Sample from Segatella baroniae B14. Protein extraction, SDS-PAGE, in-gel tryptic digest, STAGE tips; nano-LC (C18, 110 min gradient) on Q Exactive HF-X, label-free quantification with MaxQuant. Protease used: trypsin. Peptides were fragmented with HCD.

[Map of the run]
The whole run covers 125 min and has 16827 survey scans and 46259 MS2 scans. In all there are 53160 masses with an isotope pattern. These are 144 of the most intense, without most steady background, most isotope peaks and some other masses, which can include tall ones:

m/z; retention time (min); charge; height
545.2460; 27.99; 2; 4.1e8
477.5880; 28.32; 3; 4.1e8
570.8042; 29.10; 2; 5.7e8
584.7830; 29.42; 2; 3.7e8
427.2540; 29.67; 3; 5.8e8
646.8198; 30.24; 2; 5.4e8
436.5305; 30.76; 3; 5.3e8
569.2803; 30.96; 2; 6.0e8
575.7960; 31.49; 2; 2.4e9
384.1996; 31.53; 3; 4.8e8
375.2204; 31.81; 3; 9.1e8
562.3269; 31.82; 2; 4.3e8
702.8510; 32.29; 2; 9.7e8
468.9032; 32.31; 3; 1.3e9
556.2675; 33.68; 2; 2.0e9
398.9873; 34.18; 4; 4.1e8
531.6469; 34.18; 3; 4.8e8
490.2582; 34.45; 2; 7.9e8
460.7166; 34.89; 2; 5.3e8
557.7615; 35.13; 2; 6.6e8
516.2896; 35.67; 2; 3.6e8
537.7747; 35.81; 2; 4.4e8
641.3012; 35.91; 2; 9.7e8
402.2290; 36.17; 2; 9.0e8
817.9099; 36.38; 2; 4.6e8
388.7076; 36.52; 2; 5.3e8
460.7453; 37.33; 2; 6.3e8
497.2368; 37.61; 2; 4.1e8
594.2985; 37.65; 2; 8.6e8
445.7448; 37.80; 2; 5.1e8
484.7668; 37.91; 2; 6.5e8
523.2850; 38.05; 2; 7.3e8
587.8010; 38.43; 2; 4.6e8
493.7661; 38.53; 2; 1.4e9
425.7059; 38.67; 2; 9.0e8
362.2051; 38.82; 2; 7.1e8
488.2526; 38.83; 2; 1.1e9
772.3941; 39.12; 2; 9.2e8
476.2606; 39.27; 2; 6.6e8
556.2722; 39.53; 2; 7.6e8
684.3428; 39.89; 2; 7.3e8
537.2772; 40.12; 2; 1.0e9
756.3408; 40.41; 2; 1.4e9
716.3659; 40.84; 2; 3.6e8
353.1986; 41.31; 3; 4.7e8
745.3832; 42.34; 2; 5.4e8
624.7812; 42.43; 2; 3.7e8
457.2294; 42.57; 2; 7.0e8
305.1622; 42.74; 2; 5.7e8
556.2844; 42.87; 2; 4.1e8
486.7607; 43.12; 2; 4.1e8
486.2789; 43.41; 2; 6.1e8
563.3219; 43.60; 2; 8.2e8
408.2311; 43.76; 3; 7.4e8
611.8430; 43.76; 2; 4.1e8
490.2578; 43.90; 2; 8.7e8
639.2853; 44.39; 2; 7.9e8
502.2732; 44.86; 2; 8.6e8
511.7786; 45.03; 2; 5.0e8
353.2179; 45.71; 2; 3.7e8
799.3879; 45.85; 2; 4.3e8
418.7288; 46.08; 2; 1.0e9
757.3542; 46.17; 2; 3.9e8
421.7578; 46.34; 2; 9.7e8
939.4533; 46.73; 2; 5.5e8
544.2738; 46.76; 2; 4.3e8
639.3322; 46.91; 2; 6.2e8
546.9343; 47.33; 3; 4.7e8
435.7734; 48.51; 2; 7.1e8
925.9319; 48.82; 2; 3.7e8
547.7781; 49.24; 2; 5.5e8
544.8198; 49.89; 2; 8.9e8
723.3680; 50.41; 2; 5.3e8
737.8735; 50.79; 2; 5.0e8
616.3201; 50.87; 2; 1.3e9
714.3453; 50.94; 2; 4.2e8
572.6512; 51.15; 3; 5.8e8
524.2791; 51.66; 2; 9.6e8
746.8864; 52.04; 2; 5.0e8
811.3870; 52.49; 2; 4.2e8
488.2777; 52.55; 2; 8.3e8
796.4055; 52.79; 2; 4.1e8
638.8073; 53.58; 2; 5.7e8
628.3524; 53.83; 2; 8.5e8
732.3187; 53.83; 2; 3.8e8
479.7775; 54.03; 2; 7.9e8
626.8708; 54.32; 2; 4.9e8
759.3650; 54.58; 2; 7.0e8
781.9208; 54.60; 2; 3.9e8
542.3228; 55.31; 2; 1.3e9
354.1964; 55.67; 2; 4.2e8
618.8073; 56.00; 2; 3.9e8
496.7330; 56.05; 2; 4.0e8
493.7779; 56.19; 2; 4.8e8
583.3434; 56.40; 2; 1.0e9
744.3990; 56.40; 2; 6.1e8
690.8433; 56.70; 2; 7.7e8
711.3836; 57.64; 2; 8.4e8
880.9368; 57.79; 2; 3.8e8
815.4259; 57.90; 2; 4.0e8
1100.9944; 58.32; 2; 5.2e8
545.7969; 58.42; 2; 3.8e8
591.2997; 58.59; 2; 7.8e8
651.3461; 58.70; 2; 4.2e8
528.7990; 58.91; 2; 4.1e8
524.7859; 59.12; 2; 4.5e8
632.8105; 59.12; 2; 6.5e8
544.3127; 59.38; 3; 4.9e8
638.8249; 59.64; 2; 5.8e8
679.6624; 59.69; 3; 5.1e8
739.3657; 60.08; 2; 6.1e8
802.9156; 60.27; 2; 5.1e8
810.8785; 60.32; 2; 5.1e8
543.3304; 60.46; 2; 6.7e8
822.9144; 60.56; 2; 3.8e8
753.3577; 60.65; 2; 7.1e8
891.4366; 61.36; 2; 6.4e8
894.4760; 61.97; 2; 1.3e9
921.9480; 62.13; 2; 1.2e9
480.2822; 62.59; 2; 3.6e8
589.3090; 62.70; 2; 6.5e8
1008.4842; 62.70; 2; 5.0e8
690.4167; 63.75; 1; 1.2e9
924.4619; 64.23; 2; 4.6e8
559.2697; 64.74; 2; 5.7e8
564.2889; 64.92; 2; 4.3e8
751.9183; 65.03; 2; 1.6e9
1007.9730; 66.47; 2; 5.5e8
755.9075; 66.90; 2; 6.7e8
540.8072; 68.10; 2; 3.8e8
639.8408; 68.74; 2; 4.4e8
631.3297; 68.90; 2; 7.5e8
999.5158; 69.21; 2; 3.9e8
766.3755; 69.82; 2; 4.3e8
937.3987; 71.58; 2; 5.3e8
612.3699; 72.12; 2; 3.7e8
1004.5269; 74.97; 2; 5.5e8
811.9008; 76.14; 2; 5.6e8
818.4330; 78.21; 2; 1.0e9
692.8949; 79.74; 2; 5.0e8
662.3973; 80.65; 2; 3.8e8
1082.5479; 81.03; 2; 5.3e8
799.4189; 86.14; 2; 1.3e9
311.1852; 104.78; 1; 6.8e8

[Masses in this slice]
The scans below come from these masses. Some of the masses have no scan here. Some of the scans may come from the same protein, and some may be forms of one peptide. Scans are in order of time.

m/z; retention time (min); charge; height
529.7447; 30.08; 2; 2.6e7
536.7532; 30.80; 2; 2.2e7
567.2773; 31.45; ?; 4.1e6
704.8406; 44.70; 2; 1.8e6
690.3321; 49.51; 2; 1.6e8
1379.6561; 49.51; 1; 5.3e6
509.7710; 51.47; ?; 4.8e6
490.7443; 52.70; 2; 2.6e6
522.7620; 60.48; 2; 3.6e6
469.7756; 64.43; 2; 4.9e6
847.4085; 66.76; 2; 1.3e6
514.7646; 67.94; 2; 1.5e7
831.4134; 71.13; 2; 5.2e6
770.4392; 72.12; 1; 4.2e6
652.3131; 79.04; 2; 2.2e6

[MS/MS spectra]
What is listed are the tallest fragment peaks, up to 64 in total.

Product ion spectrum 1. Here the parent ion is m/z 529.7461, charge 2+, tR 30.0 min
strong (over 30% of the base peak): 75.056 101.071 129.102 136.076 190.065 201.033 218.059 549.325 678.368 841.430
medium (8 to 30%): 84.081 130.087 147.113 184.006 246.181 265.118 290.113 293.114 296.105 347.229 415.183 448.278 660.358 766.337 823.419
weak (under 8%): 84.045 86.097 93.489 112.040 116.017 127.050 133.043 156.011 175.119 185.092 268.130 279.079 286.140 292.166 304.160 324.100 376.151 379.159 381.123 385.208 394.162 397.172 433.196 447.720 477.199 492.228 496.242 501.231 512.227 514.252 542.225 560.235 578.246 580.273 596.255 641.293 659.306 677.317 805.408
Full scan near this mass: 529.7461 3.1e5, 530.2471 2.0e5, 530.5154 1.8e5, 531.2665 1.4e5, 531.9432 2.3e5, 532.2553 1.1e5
Candidate peptides:
1. GC(cam)YETTTVK 99%
Source protein: Uncharacterized protein (PBR_1712, D8DV96, Segatella baroniae)
Explained peaks: 841.430: y7; 218.059: b2; 136.076: immonium Y; 678.368: y6; 549.325: y5; 129.102: y1-H2O; 190.065: a2; 147.113: y1; 347.229: y3; 448.278: y4; 84.081: immonium K-NH3; 246.181: y2; 293.114: internal YE; 660.358: y6-H2O; 130.087: y1-NH3; 296.105: internal C(cam)Y-CO; 265.118: internal YE-CO; 823.419: y7-H2O; 394.162: internal YET; 133.043: immonium C(cam); 381.123: b3; 501.231: y8 2+; 492.228: y8-H2O 2+; 376.151: internal YET-H2O; 324.100: internal C(cam)Y; 84.045: immonium E-H2O; 433.196: internal ETTT

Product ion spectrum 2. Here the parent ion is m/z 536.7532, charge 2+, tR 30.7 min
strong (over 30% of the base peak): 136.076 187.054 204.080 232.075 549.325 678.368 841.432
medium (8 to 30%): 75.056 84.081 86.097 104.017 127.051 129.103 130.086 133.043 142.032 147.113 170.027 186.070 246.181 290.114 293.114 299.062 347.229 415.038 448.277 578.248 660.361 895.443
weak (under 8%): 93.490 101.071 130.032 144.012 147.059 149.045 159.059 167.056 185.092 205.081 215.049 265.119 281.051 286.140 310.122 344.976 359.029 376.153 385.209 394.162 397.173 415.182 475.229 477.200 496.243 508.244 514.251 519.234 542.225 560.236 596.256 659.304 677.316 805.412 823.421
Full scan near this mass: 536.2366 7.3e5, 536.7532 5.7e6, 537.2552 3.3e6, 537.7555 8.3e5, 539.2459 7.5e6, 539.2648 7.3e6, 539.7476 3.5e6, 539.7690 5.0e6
Against scan 1, this peptide measures about 14.01 Da heavier. Shared peaks include scan 1's y1, y2, y3, y4, y5, y6 and y7. Moved by the same mass, divided by the ion's charge: that scan's b2 to 232.075, y8 2+ to 508.244.
Candidate peptides:
1. GC(pam)YETTTVK 90%
Source protein: Uncharacterized protein (PBR_1712, D8DV96, Segatella baroniae)
Explained peaks: 204.080: a2; 841.432: y7; 136.076: immonium Y; 232.075: b2; 678.368: y6; 549.325: y5; 147.113: y1; 347.229: y3; 448.277: y4; 84.081: immonium K-NH3; 129.103: y1-H2O; 246.181: y2; 130.086: y1-NH3; 660.361: y6-H2O; 293.114: internal YE; 823.421: y7-H2O; 265.119: internal YE-CO; 394.162: internal YET; 205.081: a2 M+1; 376.153: internal YET-H2O; 508.244: y8 2+

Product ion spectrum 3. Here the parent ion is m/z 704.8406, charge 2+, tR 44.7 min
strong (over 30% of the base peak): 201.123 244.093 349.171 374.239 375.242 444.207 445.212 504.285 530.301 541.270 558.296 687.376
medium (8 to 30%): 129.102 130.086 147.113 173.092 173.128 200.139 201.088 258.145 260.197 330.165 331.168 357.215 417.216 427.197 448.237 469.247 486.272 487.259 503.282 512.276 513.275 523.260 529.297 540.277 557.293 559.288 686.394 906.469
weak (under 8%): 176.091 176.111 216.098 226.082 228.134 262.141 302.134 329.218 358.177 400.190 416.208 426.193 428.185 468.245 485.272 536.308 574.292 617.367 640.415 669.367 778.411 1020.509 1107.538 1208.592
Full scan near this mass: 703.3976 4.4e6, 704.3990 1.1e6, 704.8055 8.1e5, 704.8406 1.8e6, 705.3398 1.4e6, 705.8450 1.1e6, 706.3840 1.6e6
Candidate peptides: unassigned

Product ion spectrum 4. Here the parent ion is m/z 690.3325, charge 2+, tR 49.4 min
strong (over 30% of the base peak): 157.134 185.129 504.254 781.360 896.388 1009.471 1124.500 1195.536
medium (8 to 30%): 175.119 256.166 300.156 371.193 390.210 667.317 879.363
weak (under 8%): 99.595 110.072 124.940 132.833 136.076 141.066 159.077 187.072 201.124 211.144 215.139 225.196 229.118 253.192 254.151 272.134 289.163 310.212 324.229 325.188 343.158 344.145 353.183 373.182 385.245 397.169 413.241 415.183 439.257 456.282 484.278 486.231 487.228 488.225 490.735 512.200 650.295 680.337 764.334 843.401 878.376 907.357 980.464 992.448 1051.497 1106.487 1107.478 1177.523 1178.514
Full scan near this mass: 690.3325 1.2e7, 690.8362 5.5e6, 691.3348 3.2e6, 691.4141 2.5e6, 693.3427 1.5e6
Candidate peptides:
1. ALADLDNYNTNR 99%
Source protein: Uncharacterized protein (PBR_1712, D8DV96, Segatella baroniae)
Explained peaks: 157.134: a2; 185.129: b2; 896.388: y7; 1195.536: y10; 781.360: y6; 1124.500: y9; 1009.471: y8; 504.254: y4; 667.317: y5; 371.193: b4; 300.156: internal LAD; 390.210: y3; 256.166: b3; 175.119: y1; 879.363: y7-NH3; 201.124: internal DL-CO; 289.163: y2; 1178.514: y10-NH3; 229.118: internal DL; 764.334: y6-NH3; 187.072: internal AD; 1107.478: y9-NH3; 415.183: internal ADLD; 487.228: y4-NH3; 456.282: a5; 992.448: y8-NH3; 1177.523: y10-H2O; 650.295: y5-NH3; 878.376: y7-H2O; 159.077: internal AD-CO; 136.076: immonium Y; 344.145: internal DLD; 413.241: internal LADL; 272.134: y2-NH3; 484.278: b5; 1106.487: y9-H2O; 353.183: b4-H2O; 373.182: y3-NH3

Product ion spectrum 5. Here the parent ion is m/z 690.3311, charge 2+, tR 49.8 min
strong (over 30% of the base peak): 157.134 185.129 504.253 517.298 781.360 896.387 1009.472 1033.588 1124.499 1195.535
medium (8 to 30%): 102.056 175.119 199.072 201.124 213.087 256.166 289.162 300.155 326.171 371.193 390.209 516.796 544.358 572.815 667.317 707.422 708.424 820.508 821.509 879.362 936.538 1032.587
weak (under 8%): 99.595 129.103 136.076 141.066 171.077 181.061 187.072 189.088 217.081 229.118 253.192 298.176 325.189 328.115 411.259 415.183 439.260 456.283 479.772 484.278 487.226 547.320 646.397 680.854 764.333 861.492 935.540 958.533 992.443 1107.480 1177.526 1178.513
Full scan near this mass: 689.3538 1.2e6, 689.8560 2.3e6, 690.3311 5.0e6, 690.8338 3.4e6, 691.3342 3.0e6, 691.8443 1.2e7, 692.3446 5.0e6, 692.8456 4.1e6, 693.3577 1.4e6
The same precursor as scan 4 and at about the same time. Shared peaks include that scan's y3, y4, y5, y6, y7, y8, y9 and y10.
Candidate peptides:
1. ALADLDNYNTNR 99%
Source protein: Uncharacterized protein (PBR_1712, D8DV96, Segatella baroniae)
Explained peaks: 157.134: a2; 896.387: y7; 185.129: b2; 1195.535: y10; 781.360: y6; 1124.499: y9; 1009.472: y8; 504.253: y4; 667.317: y5; 371.193: b4; 300.155: internal LAD; 175.119: y1; 390.209: y3; 256.166: b3; 201.124: internal DL-CO; 879.362: y7-NH3; 289.162: y2; 1107.480: y9-NH3; 1178.513: y10-NH3; 229.118: internal DL; 487.226: y4-NH3; 764.333: y6-NH3; 136.076: immonium Y; 187.072: internal AD; 456.283: a5; 415.183: internal ADLD; 992.443: y8-NH3; 1177.526: y10-H2O; 484.278: b5
Probably co-isolated: ESEPDIYGAIKR (2+), giving 217.081: b2; 544.358: y5; 707.422: y6; 820.508: y7; 1032.587: y9

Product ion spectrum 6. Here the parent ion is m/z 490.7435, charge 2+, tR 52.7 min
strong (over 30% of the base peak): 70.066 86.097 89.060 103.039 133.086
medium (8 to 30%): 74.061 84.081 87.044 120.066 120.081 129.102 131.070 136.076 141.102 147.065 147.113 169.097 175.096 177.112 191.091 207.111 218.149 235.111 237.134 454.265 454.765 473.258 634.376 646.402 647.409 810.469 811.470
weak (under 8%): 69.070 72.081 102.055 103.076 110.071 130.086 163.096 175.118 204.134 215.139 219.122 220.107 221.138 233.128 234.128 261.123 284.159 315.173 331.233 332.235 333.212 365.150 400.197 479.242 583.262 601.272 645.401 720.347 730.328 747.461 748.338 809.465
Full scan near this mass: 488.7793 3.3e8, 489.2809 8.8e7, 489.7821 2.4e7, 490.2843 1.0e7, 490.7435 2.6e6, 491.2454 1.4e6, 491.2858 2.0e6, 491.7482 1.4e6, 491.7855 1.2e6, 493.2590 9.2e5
Candidate peptides:
1. VHYNSFIT 85%
Source protein: Uncharacterized protein (PBR_1712, D8DV96, Segatella baroniae)
Explained peaks: 86.097: immonium L/I; 136.076: immonium Y; 120.081: immonium F; 120.066: y1; 237.134: b2; 74.061: immonium T; 601.272: b5; 583.262: b5-H2O; 102.055: y1-H2O; 72.081: immonium V; 748.338: b6; 730.328: b6-H2O; 110.071: immonium H; 400.197: b3; 219.122: b2-H2O; 215.139: y2-H2O; 720.347: a6

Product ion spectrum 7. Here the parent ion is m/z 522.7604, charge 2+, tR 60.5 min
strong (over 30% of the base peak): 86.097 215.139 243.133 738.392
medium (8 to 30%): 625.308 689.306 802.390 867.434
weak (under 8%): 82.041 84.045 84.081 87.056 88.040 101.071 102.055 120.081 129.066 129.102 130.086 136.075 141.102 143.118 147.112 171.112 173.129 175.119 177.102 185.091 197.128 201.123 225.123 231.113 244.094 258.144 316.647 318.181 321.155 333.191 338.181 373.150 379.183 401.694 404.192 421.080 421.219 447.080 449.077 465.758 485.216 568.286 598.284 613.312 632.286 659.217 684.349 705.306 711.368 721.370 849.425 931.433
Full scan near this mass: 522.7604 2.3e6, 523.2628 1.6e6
Candidate peptides:
1. IELGFM(ox)YR 99%
Source protein: Uncharacterized protein (PBR_1712, D8DV96, Segatella baroniae)
Explained peaks: 86.097: immonium L/I; 215.139: a2; 738.392: y6-CH4SO; 243.133: b2; 802.390: y6; 689.306: y5; 625.308: y5-CH4SO; 867.434: y7-CH4SO; 120.081: immonium F; 931.433: y7; 102.055: immonium E; 175.119: y1; 632.286: y4; 84.045: immonium E-H2O; 338.181: y2; 485.216: y3; 136.075: immonium Y; 568.286: y4-CH4SO; 401.694: y6 2+; 143.118: internal LG-CO; 171.112: internal LG; 316.647: y4 2+; 421.219: y3-CH4SO; 225.123: b2-H2O; 321.155: y2-NH3; 318.181: internal LGF

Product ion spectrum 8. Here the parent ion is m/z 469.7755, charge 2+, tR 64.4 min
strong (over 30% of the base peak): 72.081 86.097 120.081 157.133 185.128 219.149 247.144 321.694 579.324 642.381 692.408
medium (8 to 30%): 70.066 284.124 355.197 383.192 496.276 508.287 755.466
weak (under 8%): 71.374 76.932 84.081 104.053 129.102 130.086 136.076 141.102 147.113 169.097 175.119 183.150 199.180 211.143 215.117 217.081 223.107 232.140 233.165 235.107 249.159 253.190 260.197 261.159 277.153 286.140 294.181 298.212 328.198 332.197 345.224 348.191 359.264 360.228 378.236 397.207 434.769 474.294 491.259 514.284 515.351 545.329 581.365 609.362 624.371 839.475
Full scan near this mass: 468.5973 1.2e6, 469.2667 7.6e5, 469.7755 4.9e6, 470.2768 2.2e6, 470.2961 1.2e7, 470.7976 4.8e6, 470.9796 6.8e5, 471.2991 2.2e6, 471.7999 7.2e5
Candidate peptides:
1. VFLAYIGR 99%
Source protein: Uncharacterized protein (PBR_1712, D8DV96, Segatella baroniae)
Explained peaks: 86.097: immonium L/I; 219.149: a2; 120.081: immonium F; 692.408: y6; 579.324: y5; 247.144: b2; 72.081: immonium V; 508.287: y4; 839.475: y7; 345.224: y3; 233.165: internal FL-CO; 175.119: y1; 136.076: immonium Y; 348.191: internal LAY; 261.159: internal FL; 360.228: b3; 232.140: y2; 328.198: y3-NH3; 235.107: internal AY; 332.197: internal FLA; 249.159: internal YI-CO; 277.153: internal YI; 491.259: y4-NH3
Probably co-isolated: ALLPADVLK (2+), giving 147.113: y1; 185.128: b2; 260.197: y2; 298.212: b3; 359.264: y3; 474.294: y4; 545.329: y5; 642.381: y6; 755.466: y7

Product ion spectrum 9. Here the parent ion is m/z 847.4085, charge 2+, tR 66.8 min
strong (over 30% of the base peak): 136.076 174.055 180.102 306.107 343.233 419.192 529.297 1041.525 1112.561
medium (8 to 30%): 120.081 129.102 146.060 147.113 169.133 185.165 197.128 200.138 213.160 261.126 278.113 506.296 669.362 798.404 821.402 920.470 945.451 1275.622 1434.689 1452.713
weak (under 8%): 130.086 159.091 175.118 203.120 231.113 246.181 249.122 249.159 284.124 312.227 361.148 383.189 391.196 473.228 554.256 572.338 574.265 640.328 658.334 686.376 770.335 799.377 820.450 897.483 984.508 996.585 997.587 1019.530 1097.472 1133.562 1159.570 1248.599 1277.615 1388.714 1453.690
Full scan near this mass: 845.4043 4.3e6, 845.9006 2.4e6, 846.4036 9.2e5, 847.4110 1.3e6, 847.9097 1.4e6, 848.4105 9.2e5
Candidate peptides:
1. SW(diox)LYAGSVEYYPVK 90%
Source protein: Uncharacterized protein (PBR_1712, D8DV96, Segatella baroniae)
Explained peaks: 306.107: b2; 343.233: y3; 419.192: b3; 1041.525: y9; 1112.561: y10; 136.076: immonium Y; 1275.622: y11; 506.296: y4; 147.113: y1; 669.362: y5; 129.102: y1-H2O; 261.126: internal YP; 197.128: internal PV; 798.404: y6; 169.133: internal PV-CO; 278.113: a2; 984.508: y8; 246.181: y2; 130.086: y1-NH3; 1388.714: y12; 159.091: immonium W; 391.196: a3

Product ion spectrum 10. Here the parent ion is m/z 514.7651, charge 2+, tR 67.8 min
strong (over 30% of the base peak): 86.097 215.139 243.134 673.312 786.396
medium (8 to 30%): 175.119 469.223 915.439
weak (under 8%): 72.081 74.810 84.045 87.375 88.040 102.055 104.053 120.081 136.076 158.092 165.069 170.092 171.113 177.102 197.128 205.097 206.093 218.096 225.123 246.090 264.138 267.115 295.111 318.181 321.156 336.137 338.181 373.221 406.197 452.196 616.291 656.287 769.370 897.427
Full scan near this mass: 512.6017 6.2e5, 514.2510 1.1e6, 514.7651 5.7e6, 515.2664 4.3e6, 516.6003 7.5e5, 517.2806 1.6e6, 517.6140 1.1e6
Compared with scan 7, the neutral mass is about 15.99 Da lighter. The peaks in common include that scan's b2, y1 and y2. Moved by the same mass: that scan's y3 to 469.223, y4 to 616.291, y5 to 673.312, y6 to 786.396, y7 to 915.439.
Candidate peptides:
1. IELGFMYR 99%
Source protein: Uncharacterized protein (PBR_1712, D8DV96, Segatella baroniae)
Explained peaks: 86.097: immonium L/I; 786.396: y6; 215.139: a2; 243.134: b2; 673.312: y5; 915.439: y7; 175.119: y1; 469.223: y3; 616.291: y4; 120.081: immonium F; 321.156: y2-NH3; 338.181: y2; 102.055: immonium E; 318.181: internal LGF; 136.076: immonium Y; 897.427: y7-H2O; 452.196: y3-NH3; 769.370: y6-NH3; 104.053: immonium M; 336.137: internal GFM; 158.092: y1-NH3; 84.045: immonium E-H2O; 177.102: internal GF-CO; 267.115: internal MY-CO; 656.287: y5-NH3; 225.123: b2-H2O; 171.113: internal LG; 295.111: internal MY; 205.097: internal GF

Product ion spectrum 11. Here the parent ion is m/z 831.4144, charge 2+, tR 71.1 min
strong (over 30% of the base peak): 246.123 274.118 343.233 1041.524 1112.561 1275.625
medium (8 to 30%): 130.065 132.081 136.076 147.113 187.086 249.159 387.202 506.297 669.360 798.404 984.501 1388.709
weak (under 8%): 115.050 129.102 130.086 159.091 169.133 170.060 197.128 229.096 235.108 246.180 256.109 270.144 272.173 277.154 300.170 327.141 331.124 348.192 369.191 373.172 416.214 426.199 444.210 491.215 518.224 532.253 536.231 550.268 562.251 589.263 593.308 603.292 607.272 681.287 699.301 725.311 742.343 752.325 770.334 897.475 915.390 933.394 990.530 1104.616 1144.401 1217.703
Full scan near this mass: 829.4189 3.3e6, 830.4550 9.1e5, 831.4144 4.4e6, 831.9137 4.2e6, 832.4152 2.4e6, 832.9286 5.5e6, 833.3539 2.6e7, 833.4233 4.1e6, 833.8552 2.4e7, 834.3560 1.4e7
Compared with scan 9, the neutral mass is about 31.99 Da lighter. Recurring here: scan 9's y4, y5, y6, y8, y9, y10, y11 and y12. Moved by the same mass: scan 9's b2 to 274.118, b3 to 387.202.
Candidate peptides:
1. SWLYAGSVEYYPVK 99%
Source protein: Uncharacterized protein (PBR_1712, D8DV96, Segatella baroniae)
Explained peaks: 274.118: b2; 343.233: y3; 246.123: a2; 1112.561: y10; 1041.524: y9; 1275.625: y11; 387.202: b3; 506.297: y4; 1388.709: y12; 136.076: immonium Y; 798.404: y6; 669.360: y5; 249.159: internal LY-CO; 147.113: y1; 984.501: y8; 159.091: immonium W; 277.154: internal LY; 897.475: y7; 169.133: internal PV-CO; 197.128: internal PV; 129.102: y1-H2O; 130.086: y1-NH3; 550.268: b4; 246.180: y2; 369.191: b3-H2O; 603.292: b5-H2O; 235.108: internal YA; 300.170: internal WL; 532.253: b4-H2O; 256.109: b2-H2O; 373.172: internal GSVE; 348.192: internal LYA

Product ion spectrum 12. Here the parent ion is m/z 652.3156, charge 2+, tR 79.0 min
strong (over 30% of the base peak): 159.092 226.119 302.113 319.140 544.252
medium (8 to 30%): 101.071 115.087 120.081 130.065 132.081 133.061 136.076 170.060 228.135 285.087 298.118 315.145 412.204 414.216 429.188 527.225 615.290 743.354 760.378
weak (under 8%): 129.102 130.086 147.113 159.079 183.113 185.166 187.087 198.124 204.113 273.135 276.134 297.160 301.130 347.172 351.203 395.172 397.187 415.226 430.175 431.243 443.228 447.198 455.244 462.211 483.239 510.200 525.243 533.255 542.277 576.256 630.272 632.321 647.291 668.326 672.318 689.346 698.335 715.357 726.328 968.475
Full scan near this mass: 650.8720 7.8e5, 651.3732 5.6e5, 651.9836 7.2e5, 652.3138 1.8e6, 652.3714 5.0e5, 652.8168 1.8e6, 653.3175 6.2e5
Candidate peptides:
1. LNWQFAPQWN 99%
Source protein: Uncharacterized protein (PBR_1712, D8DV96, Segatella baroniae)
Explained peaks: 159.092: immonium W; 226.119: internal PQ; 544.252: y4; 302.113: y2-NH3; 319.140: y2; 133.061: y1; 315.145: internal WQ; 527.225: y4-NH3; 228.135: b2; 743.354: b6-NH3; 101.071: immonium Q; 429.188: y3-H2O; 615.290: y5; 414.216: b3; 120.081: immonium F; 760.378: b6; 198.124: internal PQ-CO; 462.211: internal WQF; 301.130: y2-H2O; 347.172: internal QFA; 672.318: b5-NH3; 689.346: b5; 542.277: b4; 276.134: internal QF; 483.239: internal APQW; 525.243: b4-NH3; 576.256: internal NWQF; 447.198: y3; 430.175: y3-NH3; 397.187: b3-NH3; 533.255: internal WQFA

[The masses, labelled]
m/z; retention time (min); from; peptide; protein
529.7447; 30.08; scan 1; GC(cam)YETTTVK; Uncharacterized protein (D8DV96)
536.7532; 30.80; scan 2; GC(pam)YETTTVK; Uncharacterized protein (D8DV96)
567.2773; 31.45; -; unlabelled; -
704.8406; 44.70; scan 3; unlabelled; -
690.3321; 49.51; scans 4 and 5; ALADLDNYNTNR; Uncharacterized protein (D8DV96)
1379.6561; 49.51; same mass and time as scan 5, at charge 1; ALADLDNYNTNR; Uncharacterized protein (D8DV96)
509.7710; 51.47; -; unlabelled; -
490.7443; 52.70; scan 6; VHYNSFIT; Uncharacterized protein (D8DV96)
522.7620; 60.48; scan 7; IELGFM(ox)YR; Uncharacterized protein (D8DV96)
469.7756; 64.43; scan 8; VFLAYIGR; Uncharacterized protein (D8DV96)
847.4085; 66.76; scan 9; SW(diox)LYAGSVEYYPVK; Uncharacterized protein (D8DV96)
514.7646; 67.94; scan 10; IELGFMYR; Uncharacterized protein (D8DV96)
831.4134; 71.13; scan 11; SWLYAGSVEYYPVK; Uncharacterized protein (D8DV96)
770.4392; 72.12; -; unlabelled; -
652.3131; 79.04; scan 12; LNWQFAPQWN; Uncharacterized protein (D8DV96)

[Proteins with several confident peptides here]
- Scans 1, 2, 4, 5, 6, 7, 8, 9, 10, 11 and 12: 7 peptides of Uncharacterized protein (PBR_1712, D8DV96, Segatella baroniae). These scans cover residues 295-302, 304-313, 318-326, 336-349, 355-362 and 372-391 of its 395 residues.